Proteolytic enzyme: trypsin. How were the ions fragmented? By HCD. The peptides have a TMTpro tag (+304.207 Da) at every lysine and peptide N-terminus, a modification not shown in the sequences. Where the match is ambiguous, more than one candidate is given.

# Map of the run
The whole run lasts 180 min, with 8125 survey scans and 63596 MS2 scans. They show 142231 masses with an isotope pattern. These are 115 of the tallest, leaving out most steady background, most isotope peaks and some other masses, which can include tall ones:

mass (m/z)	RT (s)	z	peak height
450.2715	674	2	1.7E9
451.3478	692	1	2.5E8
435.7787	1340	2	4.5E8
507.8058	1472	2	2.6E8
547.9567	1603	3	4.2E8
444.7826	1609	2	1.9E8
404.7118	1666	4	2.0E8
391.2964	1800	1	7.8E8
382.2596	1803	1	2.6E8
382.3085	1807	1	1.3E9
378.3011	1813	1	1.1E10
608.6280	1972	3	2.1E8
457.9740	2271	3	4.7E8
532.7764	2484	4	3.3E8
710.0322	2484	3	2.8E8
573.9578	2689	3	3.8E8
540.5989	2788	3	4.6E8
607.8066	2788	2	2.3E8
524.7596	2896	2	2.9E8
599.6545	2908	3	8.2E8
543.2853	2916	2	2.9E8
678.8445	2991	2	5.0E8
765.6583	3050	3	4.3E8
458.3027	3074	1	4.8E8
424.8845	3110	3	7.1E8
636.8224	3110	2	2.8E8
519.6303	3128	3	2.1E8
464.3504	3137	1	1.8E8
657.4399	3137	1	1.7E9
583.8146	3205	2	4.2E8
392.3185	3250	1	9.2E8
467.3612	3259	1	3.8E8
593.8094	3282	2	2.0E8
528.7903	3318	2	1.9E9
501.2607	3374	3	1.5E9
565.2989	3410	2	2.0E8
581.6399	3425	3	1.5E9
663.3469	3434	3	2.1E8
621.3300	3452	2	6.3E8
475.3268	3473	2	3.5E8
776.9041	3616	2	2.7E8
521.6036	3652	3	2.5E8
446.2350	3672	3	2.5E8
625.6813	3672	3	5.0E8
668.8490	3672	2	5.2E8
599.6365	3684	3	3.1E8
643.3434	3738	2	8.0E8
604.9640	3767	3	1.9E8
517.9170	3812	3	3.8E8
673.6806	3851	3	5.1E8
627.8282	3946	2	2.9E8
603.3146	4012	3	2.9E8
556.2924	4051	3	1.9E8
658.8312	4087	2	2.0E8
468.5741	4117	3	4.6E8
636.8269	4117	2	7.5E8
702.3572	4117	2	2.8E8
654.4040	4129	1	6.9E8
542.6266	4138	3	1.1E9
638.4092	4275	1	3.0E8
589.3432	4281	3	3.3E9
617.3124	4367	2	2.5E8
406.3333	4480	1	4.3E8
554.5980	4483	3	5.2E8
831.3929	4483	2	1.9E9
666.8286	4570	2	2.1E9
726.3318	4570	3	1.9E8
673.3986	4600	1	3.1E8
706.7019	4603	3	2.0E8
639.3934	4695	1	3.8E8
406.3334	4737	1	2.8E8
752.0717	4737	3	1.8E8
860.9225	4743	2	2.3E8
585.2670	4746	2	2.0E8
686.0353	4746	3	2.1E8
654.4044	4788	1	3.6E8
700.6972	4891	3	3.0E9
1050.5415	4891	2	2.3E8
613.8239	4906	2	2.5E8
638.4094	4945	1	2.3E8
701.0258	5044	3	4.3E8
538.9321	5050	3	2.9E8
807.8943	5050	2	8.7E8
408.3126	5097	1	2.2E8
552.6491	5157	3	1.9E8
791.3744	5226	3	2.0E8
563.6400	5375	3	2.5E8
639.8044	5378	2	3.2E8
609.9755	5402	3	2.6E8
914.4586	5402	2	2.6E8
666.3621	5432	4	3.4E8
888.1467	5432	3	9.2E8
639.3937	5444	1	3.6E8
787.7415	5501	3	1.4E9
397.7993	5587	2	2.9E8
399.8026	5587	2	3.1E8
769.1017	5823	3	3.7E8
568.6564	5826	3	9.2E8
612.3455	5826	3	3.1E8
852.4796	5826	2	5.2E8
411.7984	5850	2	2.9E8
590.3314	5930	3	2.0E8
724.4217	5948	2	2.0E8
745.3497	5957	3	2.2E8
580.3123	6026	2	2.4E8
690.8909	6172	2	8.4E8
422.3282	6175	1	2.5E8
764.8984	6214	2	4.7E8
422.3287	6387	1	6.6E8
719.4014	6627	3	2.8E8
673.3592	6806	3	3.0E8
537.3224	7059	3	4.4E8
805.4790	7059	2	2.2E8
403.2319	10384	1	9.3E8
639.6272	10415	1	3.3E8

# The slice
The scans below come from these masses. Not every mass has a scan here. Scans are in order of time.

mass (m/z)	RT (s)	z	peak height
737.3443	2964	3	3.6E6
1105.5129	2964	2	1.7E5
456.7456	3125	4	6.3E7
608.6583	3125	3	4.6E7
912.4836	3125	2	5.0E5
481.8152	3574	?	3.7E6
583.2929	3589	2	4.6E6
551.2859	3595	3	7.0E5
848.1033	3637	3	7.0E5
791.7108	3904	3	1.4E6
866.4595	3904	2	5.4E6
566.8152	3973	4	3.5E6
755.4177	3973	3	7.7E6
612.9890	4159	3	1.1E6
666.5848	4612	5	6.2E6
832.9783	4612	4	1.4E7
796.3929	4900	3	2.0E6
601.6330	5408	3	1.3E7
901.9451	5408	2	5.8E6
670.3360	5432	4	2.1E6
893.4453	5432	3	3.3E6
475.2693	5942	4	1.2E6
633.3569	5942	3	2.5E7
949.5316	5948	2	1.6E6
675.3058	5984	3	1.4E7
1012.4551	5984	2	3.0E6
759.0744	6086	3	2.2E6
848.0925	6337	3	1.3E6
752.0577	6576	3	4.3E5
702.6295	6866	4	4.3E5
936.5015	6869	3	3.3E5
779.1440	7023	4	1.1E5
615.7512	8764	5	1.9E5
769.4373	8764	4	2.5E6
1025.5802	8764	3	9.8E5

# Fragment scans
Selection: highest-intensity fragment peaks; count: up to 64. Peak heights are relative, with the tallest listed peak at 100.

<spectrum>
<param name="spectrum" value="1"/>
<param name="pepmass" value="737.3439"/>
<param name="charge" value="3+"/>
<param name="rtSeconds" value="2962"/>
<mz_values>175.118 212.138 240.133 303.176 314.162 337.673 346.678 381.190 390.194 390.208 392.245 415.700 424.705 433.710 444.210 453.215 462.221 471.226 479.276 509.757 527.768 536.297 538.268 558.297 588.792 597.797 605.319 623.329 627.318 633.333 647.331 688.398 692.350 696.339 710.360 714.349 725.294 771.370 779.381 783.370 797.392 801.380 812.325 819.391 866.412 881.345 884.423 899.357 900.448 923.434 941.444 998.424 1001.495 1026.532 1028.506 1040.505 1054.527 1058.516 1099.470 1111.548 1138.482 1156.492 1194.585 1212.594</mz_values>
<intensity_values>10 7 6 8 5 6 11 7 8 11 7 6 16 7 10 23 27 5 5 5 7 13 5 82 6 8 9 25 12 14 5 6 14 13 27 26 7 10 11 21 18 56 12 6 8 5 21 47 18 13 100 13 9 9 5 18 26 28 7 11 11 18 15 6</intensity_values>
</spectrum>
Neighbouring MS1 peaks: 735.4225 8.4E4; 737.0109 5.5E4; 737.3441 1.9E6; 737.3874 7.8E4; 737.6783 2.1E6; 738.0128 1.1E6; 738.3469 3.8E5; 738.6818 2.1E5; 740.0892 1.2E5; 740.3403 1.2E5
Interpreted peaks: 175.118 y1, 303.176 y2, 314.162 y6-98^2, 390.208 y3, 392.245 b1, 479.276 b2, 536.297 b3, 558.297 y5, 605.319 b4-18, 623.329 b4, 627.318 y6-98, 692.350 b5-18, 710.360 b5, 714.349 y7-98, 725.294 y6, 779.381 b6-18, 797.392 b6, 801.380 y8-98, 812.325 y7, 866.412 b7-18, 881.345 y8-18, 884.423 b7, 899.357 y8, 900.448 y9-98, 923.434 b8-18, 941.444 b8, 998.424 y9, 1001.495 y10-98, 1026.532 a9, 1054.527 b9, 1058.516 y11-98, 1099.470 y10, 1111.548 b10, 1138.482 y11-18, 1156.492 y11, 1194.585 b11-18, 1212.594 b11
Sequence: SSGSSSSGLGTVSSS[Phospho]PASQR
How sure: near certain

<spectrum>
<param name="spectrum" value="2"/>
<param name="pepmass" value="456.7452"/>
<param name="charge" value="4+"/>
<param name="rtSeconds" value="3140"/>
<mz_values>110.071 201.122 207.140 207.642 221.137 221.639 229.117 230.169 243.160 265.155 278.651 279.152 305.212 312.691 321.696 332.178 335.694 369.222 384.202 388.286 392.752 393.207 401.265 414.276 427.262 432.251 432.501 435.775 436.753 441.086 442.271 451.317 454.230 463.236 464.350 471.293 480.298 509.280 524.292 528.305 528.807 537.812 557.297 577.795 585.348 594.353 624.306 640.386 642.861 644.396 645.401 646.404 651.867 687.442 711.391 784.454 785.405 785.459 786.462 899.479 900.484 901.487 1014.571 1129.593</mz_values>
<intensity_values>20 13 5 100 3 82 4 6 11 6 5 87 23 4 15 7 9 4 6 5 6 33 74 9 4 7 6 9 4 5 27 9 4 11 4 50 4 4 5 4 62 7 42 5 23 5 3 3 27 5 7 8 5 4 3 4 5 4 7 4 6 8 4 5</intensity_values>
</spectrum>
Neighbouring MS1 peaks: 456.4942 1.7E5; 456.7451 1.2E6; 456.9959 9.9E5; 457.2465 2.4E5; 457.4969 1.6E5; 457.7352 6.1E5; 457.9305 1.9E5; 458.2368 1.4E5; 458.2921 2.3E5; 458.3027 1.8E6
Interpreted peaks: 110.071 Imm-H, 201.122 int. DL-28, 221.639 b1^2, 229.117 int. DL, 279.152 b2^2, 305.212 tag ion, 335.694 b3^2, 384.202 b4-18^2, 392.752 y4-17^2, 393.207 b4^2, 401.265 y4^2, 414.276 a1, 432.251 precursor-98^4, 432.501 precursor-98^4 isotope, 435.775 y5-98^2, 442.271 b1, 451.317 y1, 463.236 b6-98^2, 471.293 y6-98^2, 528.807 y7-98^2, 557.297 b2, 577.795 y7^2, 585.348 y8-98^2, 642.861 y9-98^2, 687.442 y3-17, 785.405 b4
Sequence: HDLDAS[Phospho]PPRK
How sure: near certain

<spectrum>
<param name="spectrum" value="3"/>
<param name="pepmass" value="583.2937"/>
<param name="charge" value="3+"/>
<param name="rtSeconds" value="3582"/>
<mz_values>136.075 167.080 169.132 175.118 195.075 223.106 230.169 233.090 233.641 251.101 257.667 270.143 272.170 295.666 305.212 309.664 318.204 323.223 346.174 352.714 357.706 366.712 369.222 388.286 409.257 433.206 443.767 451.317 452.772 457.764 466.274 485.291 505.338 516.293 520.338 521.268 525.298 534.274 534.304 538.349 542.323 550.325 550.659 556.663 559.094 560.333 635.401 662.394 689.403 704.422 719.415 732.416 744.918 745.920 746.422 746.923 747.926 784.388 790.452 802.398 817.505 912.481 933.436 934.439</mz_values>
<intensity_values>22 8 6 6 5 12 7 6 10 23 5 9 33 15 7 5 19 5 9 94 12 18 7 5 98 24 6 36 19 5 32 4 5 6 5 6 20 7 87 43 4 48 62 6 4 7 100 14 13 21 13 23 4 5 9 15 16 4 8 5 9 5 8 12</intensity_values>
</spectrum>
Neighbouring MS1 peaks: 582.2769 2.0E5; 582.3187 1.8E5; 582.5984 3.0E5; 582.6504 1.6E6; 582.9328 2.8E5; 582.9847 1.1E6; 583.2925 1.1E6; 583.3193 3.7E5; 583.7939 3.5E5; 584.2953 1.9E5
Interpreted peaks: 175.118 y1, 233.641 y4^2, 272.170 y2, 305.212 tag ion, 369.222 y3, 466.274 y4, 560.333 b3-98, 662.394 y6, 719.415 y7, 790.452 y8
Sequence: SS[Phospho]VNGEAGPVPPPR
How sure: toss-up
Also possible: S[Phospho]SVNGEAGPVPPPR (long shot)
The fragments leave the site open.

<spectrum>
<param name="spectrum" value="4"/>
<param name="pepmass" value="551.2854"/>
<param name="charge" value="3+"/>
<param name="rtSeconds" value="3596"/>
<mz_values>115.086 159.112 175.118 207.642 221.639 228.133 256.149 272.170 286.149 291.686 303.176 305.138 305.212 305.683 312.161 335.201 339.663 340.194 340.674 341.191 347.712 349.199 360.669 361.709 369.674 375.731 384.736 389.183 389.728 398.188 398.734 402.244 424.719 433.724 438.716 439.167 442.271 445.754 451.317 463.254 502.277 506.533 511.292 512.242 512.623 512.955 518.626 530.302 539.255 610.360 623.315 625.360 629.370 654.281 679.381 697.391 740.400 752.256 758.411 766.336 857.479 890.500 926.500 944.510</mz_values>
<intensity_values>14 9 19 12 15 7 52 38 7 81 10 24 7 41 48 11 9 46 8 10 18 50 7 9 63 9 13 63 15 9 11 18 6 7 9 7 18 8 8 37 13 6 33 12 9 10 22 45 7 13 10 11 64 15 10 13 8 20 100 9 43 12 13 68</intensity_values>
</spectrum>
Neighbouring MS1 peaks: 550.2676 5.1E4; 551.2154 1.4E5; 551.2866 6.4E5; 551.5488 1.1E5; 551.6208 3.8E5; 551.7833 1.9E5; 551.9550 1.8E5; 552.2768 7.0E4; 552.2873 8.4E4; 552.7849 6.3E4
Interpreted peaks: 175.118 y1, 221.639 b1^2, 228.133 int. VQ, 256.149 b2-98^2, 286.149 y2-17, 303.176 y2, 305.138 b2^2, 305.212 tag ion, 305.683 b3-98^2, 349.199 b4-98^2, 389.183 b4-18^2, 398.188 b4^2, 398.734 b5-98^2, 402.244 y3, 438.716 b5-18^2, 442.271 b1, 463.254 b6-98^2, 511.292 b2-98, 512.242 b6^2, 518.626 precursor-98^3, 530.302 y4, 610.360 b3-98, 629.370 y5, 697.391 b4-98, 740.400 y6-18, 758.411 y6, 857.479 y7, 926.500 y8-18, 944.510 y8
Sequence: HS[Phospho]VSVEVQVQR
How sure: near certain

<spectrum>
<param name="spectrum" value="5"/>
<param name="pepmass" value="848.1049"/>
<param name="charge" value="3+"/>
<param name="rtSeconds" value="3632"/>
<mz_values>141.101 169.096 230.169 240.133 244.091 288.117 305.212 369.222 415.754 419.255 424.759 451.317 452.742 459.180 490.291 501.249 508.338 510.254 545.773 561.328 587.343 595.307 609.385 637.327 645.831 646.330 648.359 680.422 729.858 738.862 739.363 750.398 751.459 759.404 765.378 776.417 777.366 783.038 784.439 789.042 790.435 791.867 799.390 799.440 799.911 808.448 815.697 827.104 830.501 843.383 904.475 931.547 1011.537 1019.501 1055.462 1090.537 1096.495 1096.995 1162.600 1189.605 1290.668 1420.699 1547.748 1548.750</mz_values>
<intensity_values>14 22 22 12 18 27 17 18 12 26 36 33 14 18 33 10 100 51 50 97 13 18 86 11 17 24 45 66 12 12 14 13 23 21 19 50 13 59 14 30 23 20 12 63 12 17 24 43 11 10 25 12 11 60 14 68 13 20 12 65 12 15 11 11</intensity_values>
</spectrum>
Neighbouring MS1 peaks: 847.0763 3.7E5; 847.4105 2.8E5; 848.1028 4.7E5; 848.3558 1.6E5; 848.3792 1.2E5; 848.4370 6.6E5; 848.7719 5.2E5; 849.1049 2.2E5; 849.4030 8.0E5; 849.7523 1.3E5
Interpreted peaks: 141.101 int. PA-28, 169.096 int. PA, 240.133 int. PAA, 244.091 int. QD, 288.117 int. TEG, 305.212 tag ion, 415.754 y6-18^2, 419.255 b1, 424.759 y6^2, 451.317 y1, 459.180 int. SQQD, 490.291 b2, 508.338 y2, 561.328 b3, 609.385 y3, 648.359 b4, 680.422 y4, 751.459 y5, 776.417 b5, 830.501 y6-18, 904.475 b6, 931.547 y7-64, 1019.501 b7, 1090.537 b8, 1189.605 b9, 1547.748 b13, 1548.750 b13 isotope
Sequence: NAASQQDAVTEGAM[Oxidation]PAATGK
How sure: near certain

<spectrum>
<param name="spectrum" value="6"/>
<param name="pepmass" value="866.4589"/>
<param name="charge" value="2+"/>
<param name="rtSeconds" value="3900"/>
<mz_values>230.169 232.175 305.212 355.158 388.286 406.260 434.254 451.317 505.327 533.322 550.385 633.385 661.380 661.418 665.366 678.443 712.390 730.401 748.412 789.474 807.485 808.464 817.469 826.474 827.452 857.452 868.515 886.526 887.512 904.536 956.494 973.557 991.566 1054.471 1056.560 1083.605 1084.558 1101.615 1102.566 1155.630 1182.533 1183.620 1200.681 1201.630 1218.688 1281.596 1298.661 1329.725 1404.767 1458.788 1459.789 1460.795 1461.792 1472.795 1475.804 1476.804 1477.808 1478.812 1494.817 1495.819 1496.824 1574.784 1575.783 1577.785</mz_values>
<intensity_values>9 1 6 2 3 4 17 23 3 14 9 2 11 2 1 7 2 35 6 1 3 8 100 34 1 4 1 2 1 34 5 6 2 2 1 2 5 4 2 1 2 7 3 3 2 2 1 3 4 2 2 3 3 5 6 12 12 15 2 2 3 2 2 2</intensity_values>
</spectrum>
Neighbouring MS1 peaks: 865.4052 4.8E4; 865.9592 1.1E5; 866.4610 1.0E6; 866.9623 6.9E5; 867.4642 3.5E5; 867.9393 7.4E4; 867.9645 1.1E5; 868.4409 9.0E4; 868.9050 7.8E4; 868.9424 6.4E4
Interpreted peaks: 305.212 tag ion, 355.158 int. PEQ, 406.260 a1, 434.254 b1, 451.317 y1, 505.327 a2, 533.322 b2, 550.385 y2, 633.385 a3, 661.380 b3, 661.418 y3-17, 678.443 y3, 730.401 b4-98, 789.474 y4-18, 807.485 y4, 817.469 precursor-98^2, 827.452 b5-98, 857.452 precursor-18^2, 886.526 y5-18, 887.512 y5-17, 904.536 y5, 956.494 b6-98, 973.557 y6-98, 1054.471 b6, 1084.558 b7-98, 1101.615 y7-98, 1182.533 b7, 1183.620 b8-98, 1200.681 y8-98, 1281.596 b8, 1298.661 y8
Sequence: EVQS[Phospho]PEQVK
How sure: near certain

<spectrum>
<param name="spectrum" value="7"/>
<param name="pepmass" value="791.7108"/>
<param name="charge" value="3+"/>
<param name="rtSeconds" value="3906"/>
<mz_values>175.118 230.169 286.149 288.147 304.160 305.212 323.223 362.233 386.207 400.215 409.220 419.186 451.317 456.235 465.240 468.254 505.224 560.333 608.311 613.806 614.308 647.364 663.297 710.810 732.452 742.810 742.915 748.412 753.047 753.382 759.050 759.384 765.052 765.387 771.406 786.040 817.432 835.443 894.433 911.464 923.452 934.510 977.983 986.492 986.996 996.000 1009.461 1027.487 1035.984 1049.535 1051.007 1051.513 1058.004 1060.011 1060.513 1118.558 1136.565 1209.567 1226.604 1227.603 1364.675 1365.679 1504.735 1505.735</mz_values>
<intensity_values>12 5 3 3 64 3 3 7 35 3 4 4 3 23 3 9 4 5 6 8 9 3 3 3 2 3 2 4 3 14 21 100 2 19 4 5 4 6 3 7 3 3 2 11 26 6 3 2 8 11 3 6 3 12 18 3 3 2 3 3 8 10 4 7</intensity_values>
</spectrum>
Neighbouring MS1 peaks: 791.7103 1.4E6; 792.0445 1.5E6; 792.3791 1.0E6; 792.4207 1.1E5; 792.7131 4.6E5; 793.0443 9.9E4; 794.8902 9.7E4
Interpreted peaks: 175.118 y1, 286.149 y2-18, 288.147 y4^2, 304.160 y2, 305.212 tag ion, 362.233 b1, 386.207 y6^2, 419.186 y3, 456.235 y8-98^2, 468.254 int. PVRD, 505.224 y8^2, 560.333 b3, 613.806 y11-98^2, 614.308 y11-98^2 isotope, 647.364 b4, 748.412 b5, 759.050 precursor-98^3, 771.406 y6, 786.040 precursor-17^3, 817.432 b6-18, 835.443 b6, 911.464 y8-98, 934.510 b7, 986.492 b17-98^2, 986.996 b17-98^2 isotope, 1049.535 b8, 1051.007 b18-98^2, 1051.513 b18-98^2 isotope, 1118.558 b9-18, 1136.565 b9, 1226.604 y11-98, 1227.603 y11-98 isotope, 1364.675 b11, 1365.679 b11 isotope, 1504.735 b13-98, 1505.735 b13-98 isotope
Sequence: GPTSTSVDSIDGT[Phospho]PVRDER
How sure: near certain

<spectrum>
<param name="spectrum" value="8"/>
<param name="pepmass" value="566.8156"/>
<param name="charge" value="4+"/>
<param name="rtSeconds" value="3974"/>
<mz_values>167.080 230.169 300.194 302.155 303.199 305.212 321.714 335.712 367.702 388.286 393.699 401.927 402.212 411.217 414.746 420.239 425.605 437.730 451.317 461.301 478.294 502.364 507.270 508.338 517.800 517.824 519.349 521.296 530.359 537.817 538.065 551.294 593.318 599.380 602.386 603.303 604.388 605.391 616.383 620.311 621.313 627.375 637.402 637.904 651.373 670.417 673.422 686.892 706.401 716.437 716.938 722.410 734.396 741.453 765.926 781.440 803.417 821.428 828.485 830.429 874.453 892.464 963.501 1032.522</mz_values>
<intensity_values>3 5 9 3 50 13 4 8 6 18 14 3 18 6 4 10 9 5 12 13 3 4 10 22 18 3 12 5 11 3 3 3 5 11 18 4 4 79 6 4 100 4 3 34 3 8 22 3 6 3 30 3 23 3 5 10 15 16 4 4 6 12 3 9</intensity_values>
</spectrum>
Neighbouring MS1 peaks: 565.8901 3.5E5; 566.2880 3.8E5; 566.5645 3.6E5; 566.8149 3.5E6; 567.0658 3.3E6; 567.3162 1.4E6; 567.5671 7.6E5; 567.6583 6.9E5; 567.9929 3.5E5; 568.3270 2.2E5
Interpreted peaks: 303.199 y3^2, 305.212 tag ion, 420.239 b1, 451.317 y1, 502.364 int. PK-28, 507.270 b2, 508.338 y2, 519.349 y4^2, 530.359 int. PK, 593.318 a3, 602.386 y6-98^2, 603.303 b3-18, 605.391 y3, 621.313 b3, 637.904 y7-98^2, 651.373 y6^2, 673.422 y8-98^2, 686.892 y7^2, 706.401 a4, 716.938 y9-98^2, 722.410 y8^2, 734.396 b4, 765.926 y9^2, 781.440 b10-98^2, 803.417 b5-18, 821.428 b5, 830.429 b10^2, 874.453 b6-18, 892.464 b6, 963.501 b7, 1032.522 b8-98
Sequence: DSNLSAAS[Phospho]PKPGK
How sure: near certain

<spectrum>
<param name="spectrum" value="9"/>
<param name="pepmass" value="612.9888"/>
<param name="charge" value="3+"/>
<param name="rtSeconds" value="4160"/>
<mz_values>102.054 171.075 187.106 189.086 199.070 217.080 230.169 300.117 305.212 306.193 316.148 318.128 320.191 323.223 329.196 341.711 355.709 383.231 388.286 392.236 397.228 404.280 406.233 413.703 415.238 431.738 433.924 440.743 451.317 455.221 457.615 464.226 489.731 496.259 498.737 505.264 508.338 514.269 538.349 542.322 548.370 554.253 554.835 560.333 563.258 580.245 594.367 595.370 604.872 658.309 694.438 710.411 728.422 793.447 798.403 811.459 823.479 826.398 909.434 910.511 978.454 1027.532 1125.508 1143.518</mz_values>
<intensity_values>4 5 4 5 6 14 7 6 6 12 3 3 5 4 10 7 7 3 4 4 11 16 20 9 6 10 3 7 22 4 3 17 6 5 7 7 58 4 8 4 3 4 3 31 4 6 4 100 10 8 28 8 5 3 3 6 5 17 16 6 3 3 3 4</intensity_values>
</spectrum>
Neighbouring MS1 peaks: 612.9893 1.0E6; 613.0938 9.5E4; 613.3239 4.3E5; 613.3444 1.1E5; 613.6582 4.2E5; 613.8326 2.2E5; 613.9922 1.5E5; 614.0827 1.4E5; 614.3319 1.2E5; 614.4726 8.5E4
Interpreted peaks: 102.054 Imm-E, 171.075 int. TS-18, 187.106 int. VS, 189.086 int. TS, 199.070 int. SE-18, 217.080 int. SE, 300.117 int. TSE-18, 305.212 tag ion, 316.148 int. SEV, 318.128 int. TSE, 404.280 b1, 451.317 y1, 508.338 y2, 560.333 b3-98, 595.370 y3, 658.309 b3, 694.438 y4, 728.422 b5-98, 798.403 a5, 823.479 y5, 826.398 b5, 909.434 b6-18, 910.511 y6, 1125.508 b8-18, 1143.518 b8
Sequence: VSS[Phospho]PATSEVSGK
How sure: likely
Also possible: VS[Phospho]SPATSEVSGK (long shot)
The fragments leave the site open.

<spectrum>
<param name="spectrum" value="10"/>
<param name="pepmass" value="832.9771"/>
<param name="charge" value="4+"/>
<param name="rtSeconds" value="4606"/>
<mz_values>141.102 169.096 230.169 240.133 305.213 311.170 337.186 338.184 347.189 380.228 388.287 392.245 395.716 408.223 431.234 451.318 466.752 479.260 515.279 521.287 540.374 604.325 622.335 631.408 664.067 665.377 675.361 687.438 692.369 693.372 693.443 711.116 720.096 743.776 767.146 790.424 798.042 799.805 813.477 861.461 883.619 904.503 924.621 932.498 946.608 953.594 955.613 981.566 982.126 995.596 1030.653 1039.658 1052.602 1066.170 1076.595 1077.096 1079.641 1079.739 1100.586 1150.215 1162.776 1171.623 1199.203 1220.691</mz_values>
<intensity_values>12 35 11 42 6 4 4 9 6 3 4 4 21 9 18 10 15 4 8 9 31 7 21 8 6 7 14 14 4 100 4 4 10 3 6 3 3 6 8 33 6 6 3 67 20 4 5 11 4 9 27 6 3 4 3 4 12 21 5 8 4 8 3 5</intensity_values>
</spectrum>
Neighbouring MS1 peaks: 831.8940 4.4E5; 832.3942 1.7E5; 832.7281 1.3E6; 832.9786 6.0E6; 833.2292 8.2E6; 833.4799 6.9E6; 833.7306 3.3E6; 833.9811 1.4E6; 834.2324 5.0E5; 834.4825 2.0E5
Interpreted peaks: 141.102 int. AP-28, 169.096 int. AP, 240.133 int. APA, 305.213 tag ion, 311.170 int. APAA, 337.186 int. PAAP, 392.245 b1, 408.223 int. PAAPA, 451.318 y1, 479.260 int. PAAPAA, 521.287 b2, 540.374 y4^2, 604.325 b3-18, 622.335 b3, 664.067 y9^3, 665.377 a4, 675.361 b4-18, 693.372 b4, 720.096 y11^3, 743.776 y12^3, 790.424 b5, 798.042 y6-98^2, 799.805 y14^3, 861.461 b6, 883.619 y2, 904.503 a7, 932.498 b7, 946.608 y9-98^2, 982.126 y10-98^2, 995.596 y9^2, 1030.653 y11-98^2, 1066.170 y12-98^2, 1076.595 b17-98^2, 1077.096 b17-98^2 isotope, 1079.641 y11^2, 1079.739 y4, 1100.586 b9, 1150.215 y14-98^2, 1162.776 y5-98, 1171.623 b10, 1199.203 y14^2
Sequence: SETAPAAPAAPAPAEKT[Phospho]PVKK
How sure: near certain

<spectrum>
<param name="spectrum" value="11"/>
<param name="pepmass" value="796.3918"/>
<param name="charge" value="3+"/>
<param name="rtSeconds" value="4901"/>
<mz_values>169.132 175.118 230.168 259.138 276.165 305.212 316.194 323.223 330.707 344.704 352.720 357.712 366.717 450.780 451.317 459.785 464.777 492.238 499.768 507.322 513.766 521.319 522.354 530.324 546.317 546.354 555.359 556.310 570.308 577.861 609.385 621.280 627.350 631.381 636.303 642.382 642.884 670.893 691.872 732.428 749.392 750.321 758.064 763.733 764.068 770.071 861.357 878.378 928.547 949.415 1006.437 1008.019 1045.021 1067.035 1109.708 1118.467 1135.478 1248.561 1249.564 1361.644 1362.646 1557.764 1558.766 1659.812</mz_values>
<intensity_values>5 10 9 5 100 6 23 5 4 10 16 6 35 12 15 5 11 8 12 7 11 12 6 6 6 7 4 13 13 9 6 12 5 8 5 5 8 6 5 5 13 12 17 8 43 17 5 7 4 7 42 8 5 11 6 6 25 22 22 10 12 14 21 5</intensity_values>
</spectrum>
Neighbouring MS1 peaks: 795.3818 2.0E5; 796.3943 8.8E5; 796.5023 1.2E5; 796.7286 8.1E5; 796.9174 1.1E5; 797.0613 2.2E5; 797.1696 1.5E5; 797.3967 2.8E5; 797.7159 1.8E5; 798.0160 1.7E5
Interpreted peaks: 175.118 y1, 259.138 y2-17, 276.165 y2, 305.212 tag ion, 316.194 b3-98^2, 366.717 b4-98^2, 464.777 b6-98^2, 492.238 y4, 513.766 b6^2, 521.319 b7-98^2, 570.308 b7^2, 577.861 b8-98^2, 621.280 y5, 631.381 b3-98, 642.382 b9-98^2, 670.893 b10-98^2, 732.428 b4-98, 750.321 y6, 763.733 precursor-98^3, 861.357 y7-17, 878.378 y7, 928.547 b6-98, 949.415 y8, 1006.437 y9, 1135.478 y10, 1248.561 y11, 1249.564 y11 isotope, 1361.644 y12, 1362.646 y12 isotope, 1557.764 y14, 1558.766 y14 isotope
Sequence: RTS[Phospho]TPVILEGAQEETDTR
How sure: likely
Also possible: RTST[Phospho]PVILEGAQEETDTR (long shot); RT[Phospho]STPVILEGAQEETDTR (long shot)
The fragments leave the site open.

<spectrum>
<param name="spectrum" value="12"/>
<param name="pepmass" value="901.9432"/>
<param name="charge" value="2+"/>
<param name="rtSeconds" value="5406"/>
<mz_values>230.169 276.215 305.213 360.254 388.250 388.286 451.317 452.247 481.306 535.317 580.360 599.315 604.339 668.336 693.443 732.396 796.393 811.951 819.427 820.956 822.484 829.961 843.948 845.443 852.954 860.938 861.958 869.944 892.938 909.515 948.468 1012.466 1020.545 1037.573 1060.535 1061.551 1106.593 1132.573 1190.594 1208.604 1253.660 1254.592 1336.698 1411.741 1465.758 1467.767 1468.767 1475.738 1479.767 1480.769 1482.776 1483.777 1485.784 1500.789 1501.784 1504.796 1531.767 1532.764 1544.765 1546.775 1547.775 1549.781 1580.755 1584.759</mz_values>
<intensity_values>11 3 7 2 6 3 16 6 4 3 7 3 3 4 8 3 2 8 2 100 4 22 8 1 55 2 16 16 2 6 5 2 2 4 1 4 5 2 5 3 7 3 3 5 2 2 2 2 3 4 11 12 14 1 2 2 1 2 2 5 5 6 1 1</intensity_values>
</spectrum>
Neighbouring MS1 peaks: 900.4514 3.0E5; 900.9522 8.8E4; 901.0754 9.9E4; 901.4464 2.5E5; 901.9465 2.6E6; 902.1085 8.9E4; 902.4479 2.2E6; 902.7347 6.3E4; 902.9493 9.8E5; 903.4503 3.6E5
Interpreted peaks: 305.213 tag ion, 451.317 y1, 452.247 b1, 535.317 b2-64, 580.360 y2, 599.315 b2, 668.336 b3-98, 693.443 y3, 796.393 b4-98, 822.484 y4, 852.954 precursor-98^2, 869.944 precursor-64^2, 892.938 precursor-18^2, 909.515 y5, 1012.466 b6-98, 1020.545 y6-17, 1037.573 y6, 1106.593 y7-98, 1253.660 y8-98, 1254.592 b8-98
Sequence: M[Oxidation]FS[Phospho]QSELEK
How sure: near certain

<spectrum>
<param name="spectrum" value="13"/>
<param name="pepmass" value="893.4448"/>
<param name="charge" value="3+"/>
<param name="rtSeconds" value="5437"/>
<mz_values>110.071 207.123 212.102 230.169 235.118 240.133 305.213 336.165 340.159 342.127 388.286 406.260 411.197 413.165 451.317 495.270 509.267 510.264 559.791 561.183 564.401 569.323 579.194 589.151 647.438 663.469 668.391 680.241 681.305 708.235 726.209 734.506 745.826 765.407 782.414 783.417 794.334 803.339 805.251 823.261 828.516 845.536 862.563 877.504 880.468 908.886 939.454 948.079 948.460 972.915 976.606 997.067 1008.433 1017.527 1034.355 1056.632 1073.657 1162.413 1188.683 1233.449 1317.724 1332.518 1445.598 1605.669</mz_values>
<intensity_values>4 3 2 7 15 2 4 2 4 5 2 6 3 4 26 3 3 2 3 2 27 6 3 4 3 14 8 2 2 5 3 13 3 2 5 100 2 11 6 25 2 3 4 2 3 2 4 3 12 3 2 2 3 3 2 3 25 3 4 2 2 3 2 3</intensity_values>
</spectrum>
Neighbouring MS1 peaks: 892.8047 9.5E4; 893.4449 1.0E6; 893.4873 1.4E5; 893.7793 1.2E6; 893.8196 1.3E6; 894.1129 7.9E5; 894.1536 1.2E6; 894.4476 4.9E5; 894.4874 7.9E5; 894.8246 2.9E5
Interpreted peaks: 110.071 Imm-H, 207.123 int. PH-28, 212.102 int. PN, 235.118 int. PH, 305.213 tag ion, 336.165 int. PHT, 340.159 int. PNQ, 342.127 int. EDP, 406.260 b1, 411.197 int. PNQA, 451.317 y1, 509.267 b6^2, 510.264 int. PNQAV, 559.791 b7^2, 564.401 y2, 569.323 b2, 579.194 int. PHTY[Phospho], 589.151 int. TY[Phospho]ED, 663.469 y3, 668.391 b3, 681.305 b8^2, 708.235 int. PHTY[Phospho]E, 734.506 y4, 745.826 b9^2, 765.407 b4-18, 783.417 b4, 794.334 b10-18^2, 803.339 b10^2, 823.261 int. PHTY[Phospho]ED, 845.536 y5-17, 862.563 y5, 880.468 b5, 908.886 b12^2, 939.454 y13-18^2, 948.460 y13^2, 972.915 b13^2, 976.606 y6, 1008.433 b14^2, 1017.527 b6, 1056.632 y7-17, 1073.657 y7, 1188.683 y8, 1317.724 y9, 1605.669 b10
Sequence: TYVDPHTY[Phospho]EDPNQAVLK
How sure: near certain

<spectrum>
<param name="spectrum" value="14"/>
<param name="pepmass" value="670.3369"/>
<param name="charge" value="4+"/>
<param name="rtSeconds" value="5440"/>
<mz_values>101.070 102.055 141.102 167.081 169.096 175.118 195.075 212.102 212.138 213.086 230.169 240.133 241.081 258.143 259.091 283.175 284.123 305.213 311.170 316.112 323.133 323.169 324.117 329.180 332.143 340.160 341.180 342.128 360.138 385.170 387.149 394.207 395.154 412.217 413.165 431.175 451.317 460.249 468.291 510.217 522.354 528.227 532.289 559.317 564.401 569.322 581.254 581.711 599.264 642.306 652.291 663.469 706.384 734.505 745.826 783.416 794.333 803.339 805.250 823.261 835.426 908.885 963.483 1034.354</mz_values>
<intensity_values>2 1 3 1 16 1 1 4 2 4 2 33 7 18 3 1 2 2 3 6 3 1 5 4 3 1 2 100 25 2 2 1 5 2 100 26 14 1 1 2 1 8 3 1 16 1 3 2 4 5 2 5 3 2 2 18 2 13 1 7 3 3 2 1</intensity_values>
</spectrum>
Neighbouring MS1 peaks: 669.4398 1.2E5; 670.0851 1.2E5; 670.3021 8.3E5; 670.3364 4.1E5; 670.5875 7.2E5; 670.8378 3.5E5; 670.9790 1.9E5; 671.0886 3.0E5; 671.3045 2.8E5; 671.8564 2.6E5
The same neutral mass as scan 13, at another charge and at about the same time. Recurring here: scan 13's b4, b9^2, b10^2, b12^2, y1, y2, y3 and y4.
Interpreted peaks: 101.070 Imm-Q, 102.055 Imm-E, 305.213 tag ion, 451.317 y1, 564.401 y2, 569.322 b2, 663.469 y3, 734.505 y4, 745.826 b9^2, 783.416 b4, 794.333 b10-18^2, 803.339 b10^2, 908.885 b12^2
Sequence: TYVDPHTY[Phospho]EDPNQAVLK
How sure: likely
Also possible: TYVDPHT[Phospho]YEDPNQAVLK (long shot)
The fragments leave the site open.

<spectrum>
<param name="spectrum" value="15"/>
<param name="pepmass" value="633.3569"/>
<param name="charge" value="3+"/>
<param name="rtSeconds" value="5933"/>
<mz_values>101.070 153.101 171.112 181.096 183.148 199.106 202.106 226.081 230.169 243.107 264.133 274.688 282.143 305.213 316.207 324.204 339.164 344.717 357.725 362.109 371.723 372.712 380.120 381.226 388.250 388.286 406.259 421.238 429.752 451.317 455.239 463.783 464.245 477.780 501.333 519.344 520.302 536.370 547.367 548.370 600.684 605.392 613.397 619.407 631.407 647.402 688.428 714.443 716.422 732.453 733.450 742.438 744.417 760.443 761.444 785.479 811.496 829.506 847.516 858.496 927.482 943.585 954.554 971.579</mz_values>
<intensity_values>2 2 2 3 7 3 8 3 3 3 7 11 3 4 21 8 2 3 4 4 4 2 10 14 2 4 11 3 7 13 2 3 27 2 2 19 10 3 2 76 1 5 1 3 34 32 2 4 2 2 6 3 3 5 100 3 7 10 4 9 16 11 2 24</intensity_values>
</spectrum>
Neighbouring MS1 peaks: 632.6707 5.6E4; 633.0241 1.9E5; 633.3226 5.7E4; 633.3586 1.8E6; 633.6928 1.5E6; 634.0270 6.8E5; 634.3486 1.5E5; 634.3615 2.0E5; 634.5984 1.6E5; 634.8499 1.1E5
Interpreted peaks: 101.070 Imm-Q, 171.112 int. PT-28, 181.096 int. PT-18, 199.106 int. PT, 243.107 int. QN, 274.688 y2^2, 305.213 tag ion, 316.207 y3-98^2, 362.109 int. PTT[Phospho]-18, 380.120 int. PTT[Phospho], 406.259 b1, 451.317 y1, 455.239 y5-18^2, 464.245 y5^2, 501.333 b2-18, 519.344 b2, 548.370 y2, 619.407 a3, 631.407 y3-98, 647.402 b3, 732.453 y4-98, 733.450 a4, 744.417 b4-17, 761.444 b4, 829.506 y5-98, 858.496 b5, 927.482 y5, 943.585 a6, 954.554 b6-17, 971.579 b6
Sequence: TLQNPLPTT[Phospho]PK
How sure: near certain

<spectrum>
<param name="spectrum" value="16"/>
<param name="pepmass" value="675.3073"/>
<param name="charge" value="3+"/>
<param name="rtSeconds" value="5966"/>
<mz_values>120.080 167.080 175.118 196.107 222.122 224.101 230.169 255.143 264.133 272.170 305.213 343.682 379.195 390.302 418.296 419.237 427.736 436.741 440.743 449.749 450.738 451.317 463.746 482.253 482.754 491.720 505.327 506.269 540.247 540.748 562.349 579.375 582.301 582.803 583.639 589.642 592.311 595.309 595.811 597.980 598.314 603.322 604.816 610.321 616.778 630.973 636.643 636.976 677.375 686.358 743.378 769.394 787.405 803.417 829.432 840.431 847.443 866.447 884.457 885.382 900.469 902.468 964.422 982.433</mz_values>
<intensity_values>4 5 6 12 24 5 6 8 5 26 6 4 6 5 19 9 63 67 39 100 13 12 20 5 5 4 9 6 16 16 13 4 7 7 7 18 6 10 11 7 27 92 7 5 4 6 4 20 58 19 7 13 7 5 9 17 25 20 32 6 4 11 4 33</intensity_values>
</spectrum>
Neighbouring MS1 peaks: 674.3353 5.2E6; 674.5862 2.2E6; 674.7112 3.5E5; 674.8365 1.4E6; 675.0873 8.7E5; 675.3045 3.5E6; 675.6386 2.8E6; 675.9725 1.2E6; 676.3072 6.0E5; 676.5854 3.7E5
Interpreted peaks: 120.080 Imm-F, 175.118 y1, 255.143 y2-17, 272.170 y2, 305.213 tag ion, 343.682 y6-98^2, 390.302 a1, 418.296 b1, 419.237 y3, 491.720 y8^2, 505.327 b2, 506.269 y4, 540.247 y9^2, 540.748 y9^2 isotope, 562.349 b3, 603.322 y5, 677.375 b4, 686.358 y6-98, 787.405 y7-98, 847.443 b6-98, 884.457 y8-98, 885.382 y7, 964.422 y8-18, 982.433 y8
Sequence: LSGDTS[Phospho]PPTT[Phospho]PSFPR
How sure: very likely
Also possible: LSGDT[Phospho]SPPTT[Phospho]PSFPR (long shot)
The fragments leave the site open.

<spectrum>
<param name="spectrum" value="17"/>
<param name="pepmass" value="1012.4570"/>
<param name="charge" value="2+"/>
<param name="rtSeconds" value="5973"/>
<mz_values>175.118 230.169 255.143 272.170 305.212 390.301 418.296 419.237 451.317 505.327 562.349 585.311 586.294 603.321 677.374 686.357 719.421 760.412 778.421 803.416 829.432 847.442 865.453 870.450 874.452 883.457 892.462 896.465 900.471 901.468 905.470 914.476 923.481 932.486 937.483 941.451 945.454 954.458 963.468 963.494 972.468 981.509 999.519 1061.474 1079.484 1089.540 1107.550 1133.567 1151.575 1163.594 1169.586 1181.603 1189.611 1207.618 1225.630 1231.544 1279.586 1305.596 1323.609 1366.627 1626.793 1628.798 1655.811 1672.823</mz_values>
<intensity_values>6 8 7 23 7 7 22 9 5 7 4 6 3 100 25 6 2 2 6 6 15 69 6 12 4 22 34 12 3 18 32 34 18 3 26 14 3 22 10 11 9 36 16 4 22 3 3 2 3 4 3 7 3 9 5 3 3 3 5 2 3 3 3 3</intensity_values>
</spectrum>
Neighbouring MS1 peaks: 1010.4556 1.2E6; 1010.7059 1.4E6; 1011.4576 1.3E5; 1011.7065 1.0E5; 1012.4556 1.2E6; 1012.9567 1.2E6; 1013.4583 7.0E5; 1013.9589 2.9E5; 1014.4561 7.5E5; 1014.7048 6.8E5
The same neutral mass as scan 16, at another charge and at about the same time. The peaks in common include that scan's b1, b2, b3, b4, y1, y2, y3 and y5.
Interpreted peaks: 175.118 y1, 255.143 y2-17, 272.170 y2, 305.212 tag ion, 390.301 a1, 418.296 b1, 419.237 y3, 505.327 b2, 562.349 b3, 585.311 y5-18, 586.294 y5-17, 603.321 y5, 677.374 b4, 686.357 y6-98, 760.412 b5-18, 778.421 b5, 847.442 b6-98, 963.468 precursor-98^2, 981.509 y9-98, 1061.474 y9-18, 1079.484 y9, 1323.609 b10-98
Sequence: LSGDTS[Phospho]PPTT[Phospho]PSFPR
How sure: near certain

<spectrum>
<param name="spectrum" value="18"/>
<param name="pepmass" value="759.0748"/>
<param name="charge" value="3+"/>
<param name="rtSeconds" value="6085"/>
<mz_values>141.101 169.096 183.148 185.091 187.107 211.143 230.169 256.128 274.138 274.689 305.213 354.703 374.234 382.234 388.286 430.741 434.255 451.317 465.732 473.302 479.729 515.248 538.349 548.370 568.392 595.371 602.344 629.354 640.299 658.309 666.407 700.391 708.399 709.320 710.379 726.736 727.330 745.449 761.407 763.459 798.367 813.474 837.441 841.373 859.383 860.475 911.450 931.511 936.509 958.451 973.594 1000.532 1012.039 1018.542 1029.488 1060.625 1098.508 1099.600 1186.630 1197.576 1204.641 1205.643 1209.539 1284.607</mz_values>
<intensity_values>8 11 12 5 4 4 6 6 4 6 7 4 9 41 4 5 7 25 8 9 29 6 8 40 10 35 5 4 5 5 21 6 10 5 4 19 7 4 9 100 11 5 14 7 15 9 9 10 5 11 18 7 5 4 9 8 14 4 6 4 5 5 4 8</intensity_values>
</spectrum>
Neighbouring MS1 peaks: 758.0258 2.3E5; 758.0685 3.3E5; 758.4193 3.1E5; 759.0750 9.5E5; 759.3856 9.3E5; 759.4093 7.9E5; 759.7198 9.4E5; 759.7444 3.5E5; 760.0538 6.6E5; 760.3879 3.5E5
Interpreted peaks: 141.101 int. PA-28, 169.096 int. PA, 183.148 int. PI-28, 185.091 int. SP, 187.107 int. VS, 211.143 int. PI, 256.128 int. VSS-18, 274.138 int. VSS, 305.213 tag ion, 382.234 y5^2, 451.317 y1, 473.302 b2-98, 538.349 y2, 595.371 y3, 640.299 b3-18, 658.309 b3, 666.407 y4, 727.330 b4-18, 745.449 y5-18, 761.407 b5-98, 763.459 y5, 841.373 b5-18, 859.383 b5, 860.475 b6-98, 931.511 b7-98, 958.451 b6, 973.594 y7, 1018.542 b8-98, 1029.488 b7, 1060.625 y8, 1098.508 b8-18, 1197.576 b9-18, 1204.641 b10-98, 1205.643 b10-98 isotope, 1284.607 b10-18
Sequence: S[Phospho]VSSNVASVSPIPAGSK
How sure: very likely

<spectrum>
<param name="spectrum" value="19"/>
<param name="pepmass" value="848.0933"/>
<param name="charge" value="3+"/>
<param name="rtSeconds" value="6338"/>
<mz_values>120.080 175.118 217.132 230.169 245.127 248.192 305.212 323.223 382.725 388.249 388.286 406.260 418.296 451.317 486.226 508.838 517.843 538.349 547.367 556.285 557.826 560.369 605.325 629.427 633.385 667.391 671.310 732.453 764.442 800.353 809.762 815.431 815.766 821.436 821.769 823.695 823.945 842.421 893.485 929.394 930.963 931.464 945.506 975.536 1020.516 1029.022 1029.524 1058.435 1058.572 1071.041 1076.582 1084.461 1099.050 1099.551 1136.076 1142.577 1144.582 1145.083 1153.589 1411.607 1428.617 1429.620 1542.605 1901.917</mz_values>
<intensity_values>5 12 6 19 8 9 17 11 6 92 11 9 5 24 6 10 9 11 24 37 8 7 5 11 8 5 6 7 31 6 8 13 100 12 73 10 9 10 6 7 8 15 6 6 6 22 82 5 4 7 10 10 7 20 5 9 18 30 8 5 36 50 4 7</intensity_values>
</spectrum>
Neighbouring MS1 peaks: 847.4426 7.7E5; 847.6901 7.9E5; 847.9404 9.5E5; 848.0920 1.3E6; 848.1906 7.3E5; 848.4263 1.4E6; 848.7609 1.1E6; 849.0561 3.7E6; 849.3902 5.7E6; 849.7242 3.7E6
Interpreted peaks: 120.080 Imm-F, 175.118 y1, 305.212 tag ion, 486.226 b1, 508.838 b4-98^2, 556.285 y4, 557.826 b4^2, 671.310 y5, 800.353 y6, 815.431 precursor-98^3, 842.421 precursor-17^3, 929.394 y7, 930.963 y13^2, 931.464 y13^2 isotope, 1020.516 y15-17^2, 1029.022 y15^2, 1058.435 y8, 1428.617 y12, 1429.620 y12 isotope
Sequence: T[Phospho]PVKPSSVEEEDSFFR
How sure: near certain

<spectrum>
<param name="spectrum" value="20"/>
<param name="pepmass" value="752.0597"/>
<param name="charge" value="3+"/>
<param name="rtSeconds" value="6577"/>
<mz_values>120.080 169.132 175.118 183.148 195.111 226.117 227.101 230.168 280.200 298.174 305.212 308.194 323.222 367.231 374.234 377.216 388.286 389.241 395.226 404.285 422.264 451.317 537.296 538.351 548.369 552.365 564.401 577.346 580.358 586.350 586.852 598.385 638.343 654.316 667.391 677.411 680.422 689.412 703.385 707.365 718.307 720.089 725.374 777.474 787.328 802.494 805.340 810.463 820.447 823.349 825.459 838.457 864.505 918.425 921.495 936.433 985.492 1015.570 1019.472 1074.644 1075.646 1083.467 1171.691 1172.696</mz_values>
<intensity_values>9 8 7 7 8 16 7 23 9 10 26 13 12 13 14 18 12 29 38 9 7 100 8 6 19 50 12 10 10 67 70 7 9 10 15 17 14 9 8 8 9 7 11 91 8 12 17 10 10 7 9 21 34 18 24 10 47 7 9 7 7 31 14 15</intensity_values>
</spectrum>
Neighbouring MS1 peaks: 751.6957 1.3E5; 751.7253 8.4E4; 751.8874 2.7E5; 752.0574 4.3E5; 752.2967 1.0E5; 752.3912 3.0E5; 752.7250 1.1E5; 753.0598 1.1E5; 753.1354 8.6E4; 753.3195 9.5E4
Interpreted peaks: 195.111 int. PP, 226.117 int. PQ, 298.174 int. PLS, 305.212 tag ion, 308.194 int. PPL, 389.241 y4^2, 395.226 int. PPLS, 451.317 y1, 537.296 b2-98, 552.365 y2, 577.346 y8-18^2, 586.350 y8^2, 586.852 y8^2 isotope, 638.343 b3-98, 680.422 y3, 718.307 b3-18, 725.374 b4-98, 777.474 y4, 805.340 b4-18, 823.349 b4, 838.457 b5-98, 864.505 y5, 918.425 b5-18, 936.433 b5, 985.492 b6-98, 1019.472 b6-64, 1074.644 y7, 1075.646 y7 isotope, 1083.467 b6, 1171.691 y8, 1172.696 y8 isotope
Sequence: S[Phospho]YTSLM[Oxidation]PPLSPQTK
How sure: near certain

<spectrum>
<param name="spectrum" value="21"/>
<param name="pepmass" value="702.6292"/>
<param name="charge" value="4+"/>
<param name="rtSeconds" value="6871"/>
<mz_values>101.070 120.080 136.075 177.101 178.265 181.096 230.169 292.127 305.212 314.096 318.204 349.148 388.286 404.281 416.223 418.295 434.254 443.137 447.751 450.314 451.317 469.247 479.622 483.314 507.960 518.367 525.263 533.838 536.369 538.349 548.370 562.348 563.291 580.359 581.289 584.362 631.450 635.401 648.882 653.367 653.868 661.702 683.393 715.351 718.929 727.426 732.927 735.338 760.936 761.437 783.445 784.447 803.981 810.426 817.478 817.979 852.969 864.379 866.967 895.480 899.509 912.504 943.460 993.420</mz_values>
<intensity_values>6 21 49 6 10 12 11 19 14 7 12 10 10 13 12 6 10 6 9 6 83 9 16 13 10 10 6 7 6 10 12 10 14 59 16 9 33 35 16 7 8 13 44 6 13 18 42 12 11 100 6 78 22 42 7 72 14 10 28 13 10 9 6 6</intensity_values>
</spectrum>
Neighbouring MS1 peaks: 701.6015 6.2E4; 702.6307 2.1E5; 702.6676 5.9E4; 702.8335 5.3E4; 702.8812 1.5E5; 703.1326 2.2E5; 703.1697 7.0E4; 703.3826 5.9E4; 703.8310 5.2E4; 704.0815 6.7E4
Interpreted peaks: 101.070 Imm-Q, 120.080 Imm-F, 136.075 Imm-Y, 292.127 int. YQ, 305.212 tag ion, 349.148 int. YQG, 447.751 y5-18^2, 451.317 y1, 483.314 b3^2, 533.838 b4^2, 562.348 y2-18, 580.359 y2, 584.362 b5^2, 648.882 b6^2, 683.393 b7-98^2, 727.426 y3, 732.927 b8-98^2, 761.437 b9-98^2, 784.447 y4, 810.426 b9^2, 817.979 b10-98^2, 866.967 b10^2, 895.480 y5-17, 899.509 b11-98^2, 912.504 y5
Sequence: KLDTTES[Phospho]VGIYQGFEK
How sure: near certain

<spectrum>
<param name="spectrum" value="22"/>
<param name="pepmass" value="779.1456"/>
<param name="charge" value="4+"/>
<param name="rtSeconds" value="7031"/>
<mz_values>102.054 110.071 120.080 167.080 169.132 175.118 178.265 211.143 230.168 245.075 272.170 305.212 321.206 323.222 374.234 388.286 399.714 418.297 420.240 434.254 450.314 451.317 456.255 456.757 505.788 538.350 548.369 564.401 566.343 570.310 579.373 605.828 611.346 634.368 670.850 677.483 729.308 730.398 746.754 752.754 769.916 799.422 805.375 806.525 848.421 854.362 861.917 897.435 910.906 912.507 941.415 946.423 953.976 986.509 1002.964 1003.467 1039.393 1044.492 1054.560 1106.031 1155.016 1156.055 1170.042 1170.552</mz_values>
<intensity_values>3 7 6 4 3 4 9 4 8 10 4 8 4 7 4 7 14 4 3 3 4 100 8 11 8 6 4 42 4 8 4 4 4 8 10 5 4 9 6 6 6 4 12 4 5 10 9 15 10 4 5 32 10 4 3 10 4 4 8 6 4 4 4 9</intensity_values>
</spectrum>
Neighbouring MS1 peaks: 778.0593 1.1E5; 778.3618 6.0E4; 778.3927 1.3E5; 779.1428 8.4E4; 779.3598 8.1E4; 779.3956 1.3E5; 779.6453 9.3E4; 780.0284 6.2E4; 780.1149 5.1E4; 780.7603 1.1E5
Interpreted peaks: 102.054 Imm-E, 110.071 Imm-H, 245.075 int. DE, 305.212 tag ion, 451.317 y1, 564.401 y2, 677.483 y3, 729.308 b3, 805.375 b12-98^2, 806.525 y4, 854.362 b12^2, 861.917 b13-98^2, 897.435 b14-98^2, 910.906 b13^2, 946.423 b14^2, 953.976 b15-98^2, 986.509 b7-98, 1002.964 b15^2, 1170.042 b19-98^2, 1170.552 b19-98^2 isotope
Sequence: S[Phospho]QELGGQQDHQDLALTSDELLK
How sure: very likely

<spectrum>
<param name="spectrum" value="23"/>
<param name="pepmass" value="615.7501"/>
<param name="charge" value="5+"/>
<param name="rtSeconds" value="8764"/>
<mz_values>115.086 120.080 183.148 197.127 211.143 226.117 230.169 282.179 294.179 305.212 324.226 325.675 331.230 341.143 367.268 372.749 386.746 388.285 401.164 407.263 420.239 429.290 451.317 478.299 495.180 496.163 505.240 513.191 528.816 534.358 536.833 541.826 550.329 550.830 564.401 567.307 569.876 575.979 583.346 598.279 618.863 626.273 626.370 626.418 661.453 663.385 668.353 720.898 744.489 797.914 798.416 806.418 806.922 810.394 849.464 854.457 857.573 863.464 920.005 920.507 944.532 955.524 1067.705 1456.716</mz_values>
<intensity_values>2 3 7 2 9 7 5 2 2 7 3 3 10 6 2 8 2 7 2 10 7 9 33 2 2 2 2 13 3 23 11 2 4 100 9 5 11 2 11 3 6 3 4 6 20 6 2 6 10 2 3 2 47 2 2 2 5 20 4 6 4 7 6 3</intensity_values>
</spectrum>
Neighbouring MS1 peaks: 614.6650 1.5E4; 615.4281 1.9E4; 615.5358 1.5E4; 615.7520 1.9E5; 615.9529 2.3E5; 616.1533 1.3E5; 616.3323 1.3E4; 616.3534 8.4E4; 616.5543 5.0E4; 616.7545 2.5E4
Interpreted peaks: 120.080 Imm-F, 183.148 int. PL-28, 211.143 int. PL, 226.117 int. PQ, 282.179 int. IAP, 305.212 tag ion, 324.226 int. PLI, 331.230 y3^2, 341.143 int. PQD, 372.749 y4-98^2, 401.164 int. DGDI, 420.239 b1, 429.290 y5-98^2, 451.317 y1, 505.240 int. PLIT[Phospho], 513.191 int. PQDGD, 534.358 y7-98^2, 541.826 b4-18^2, 550.830 b4^2, 564.401 y2, 567.307 b2, 569.876 y8-98^2, 583.346 y7^2, 618.863 y8^2, 626.273 int. PQDGDI, 626.418 y9-98^2, 661.453 y3, 663.385 b6^2, 668.353 b3, 720.898 b7^2, 744.489 y4-98, 797.914 b9-18^2, 798.416 b9-17^2, 806.922 b9^2, 854.457 b10-18^2, 857.573 y5-98, 863.464 b10^2, 920.005 b11^2, 920.507 b11^2 isotope, 955.524 b12^2, 1067.705 y7-98
Sequence: DFTKPQDGDIIAPLIT[Phospho]PLK
How sure: near certain

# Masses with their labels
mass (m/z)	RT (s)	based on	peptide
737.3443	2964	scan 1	SSGSSSSGLGTVSSS[Phospho]PASQR
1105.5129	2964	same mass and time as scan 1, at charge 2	SSGSSSSGLGTVSSS[Phospho]PASQR
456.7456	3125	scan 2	HDLDAS[Phospho]PPRK
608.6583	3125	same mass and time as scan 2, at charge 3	HDLDAS[Phospho]PPRK
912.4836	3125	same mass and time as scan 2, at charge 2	HDLDAS[Phospho]PPRK
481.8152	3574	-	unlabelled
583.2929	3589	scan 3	SS[Phospho]VNGEAGPVPPPR (uncertain)
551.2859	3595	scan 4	HS[Phospho]VSVEVQVQR
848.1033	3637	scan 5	NAASQQDAVTEGAM[Oxidation]PAATGK
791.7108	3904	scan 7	GPTSTSVDSIDGT[Phospho]PVRDER
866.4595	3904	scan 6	EVQS[Phospho]PEQVK
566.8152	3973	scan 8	DSNLSAAS[Phospho]PKPGK
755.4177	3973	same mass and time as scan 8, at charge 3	DSNLSAAS[Phospho]PKPGK
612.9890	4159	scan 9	VSS[Phospho]PATSEVSGK (site uncertain)
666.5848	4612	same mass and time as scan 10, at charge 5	SETAPAAPAAPAPAEKT[Phospho]PVKK
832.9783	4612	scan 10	SETAPAAPAAPAPAEKT[Phospho]PVKK
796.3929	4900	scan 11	RTS[Phospho]TPVILEGAQEETDTR (site uncertain)
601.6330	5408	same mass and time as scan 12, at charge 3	M[Oxidation]FS[Phospho]QSELEK
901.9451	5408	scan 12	M[Oxidation]FS[Phospho]QSELEK
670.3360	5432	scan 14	TYVDPHTY[Phospho]EDPNQAVLK (site uncertain)
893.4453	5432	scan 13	TYVDPHTY[Phospho]EDPNQAVLK
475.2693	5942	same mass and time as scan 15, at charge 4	TLQNPLPTT[Phospho]PK
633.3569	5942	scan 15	TLQNPLPTT[Phospho]PK
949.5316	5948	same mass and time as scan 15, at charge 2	TLQNPLPTT[Phospho]PK
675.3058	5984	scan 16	LSGDTS[Phospho]PPTT[Phospho]PSFPR (site uncertain)
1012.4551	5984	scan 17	LSGDTS[Phospho]PPTT[Phospho]PSFPR
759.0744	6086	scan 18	S[Phospho]VSSNVASVSPIPAGSK
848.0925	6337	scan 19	T[Phospho]PVKPSSVEEEDSFFR
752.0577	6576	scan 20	S[Phospho]YTSLM[Oxidation]PPLSPQTK
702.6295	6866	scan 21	KLDTTES[Phospho]VGIYQGFEK
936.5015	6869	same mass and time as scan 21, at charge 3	KLDTTES[Phospho]VGIYQGFEK
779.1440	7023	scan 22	S[Phospho]QELGGQQDHQDLALTSDELLK
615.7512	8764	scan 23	DFTKPQDGDIIAPLIT[Phospho]PLK
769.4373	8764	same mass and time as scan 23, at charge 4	DFTKPQDGDIIAPLIT[Phospho]PLK
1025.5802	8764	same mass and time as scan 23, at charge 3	DFTKPQDGDIIAPLIT[Phospho]PLK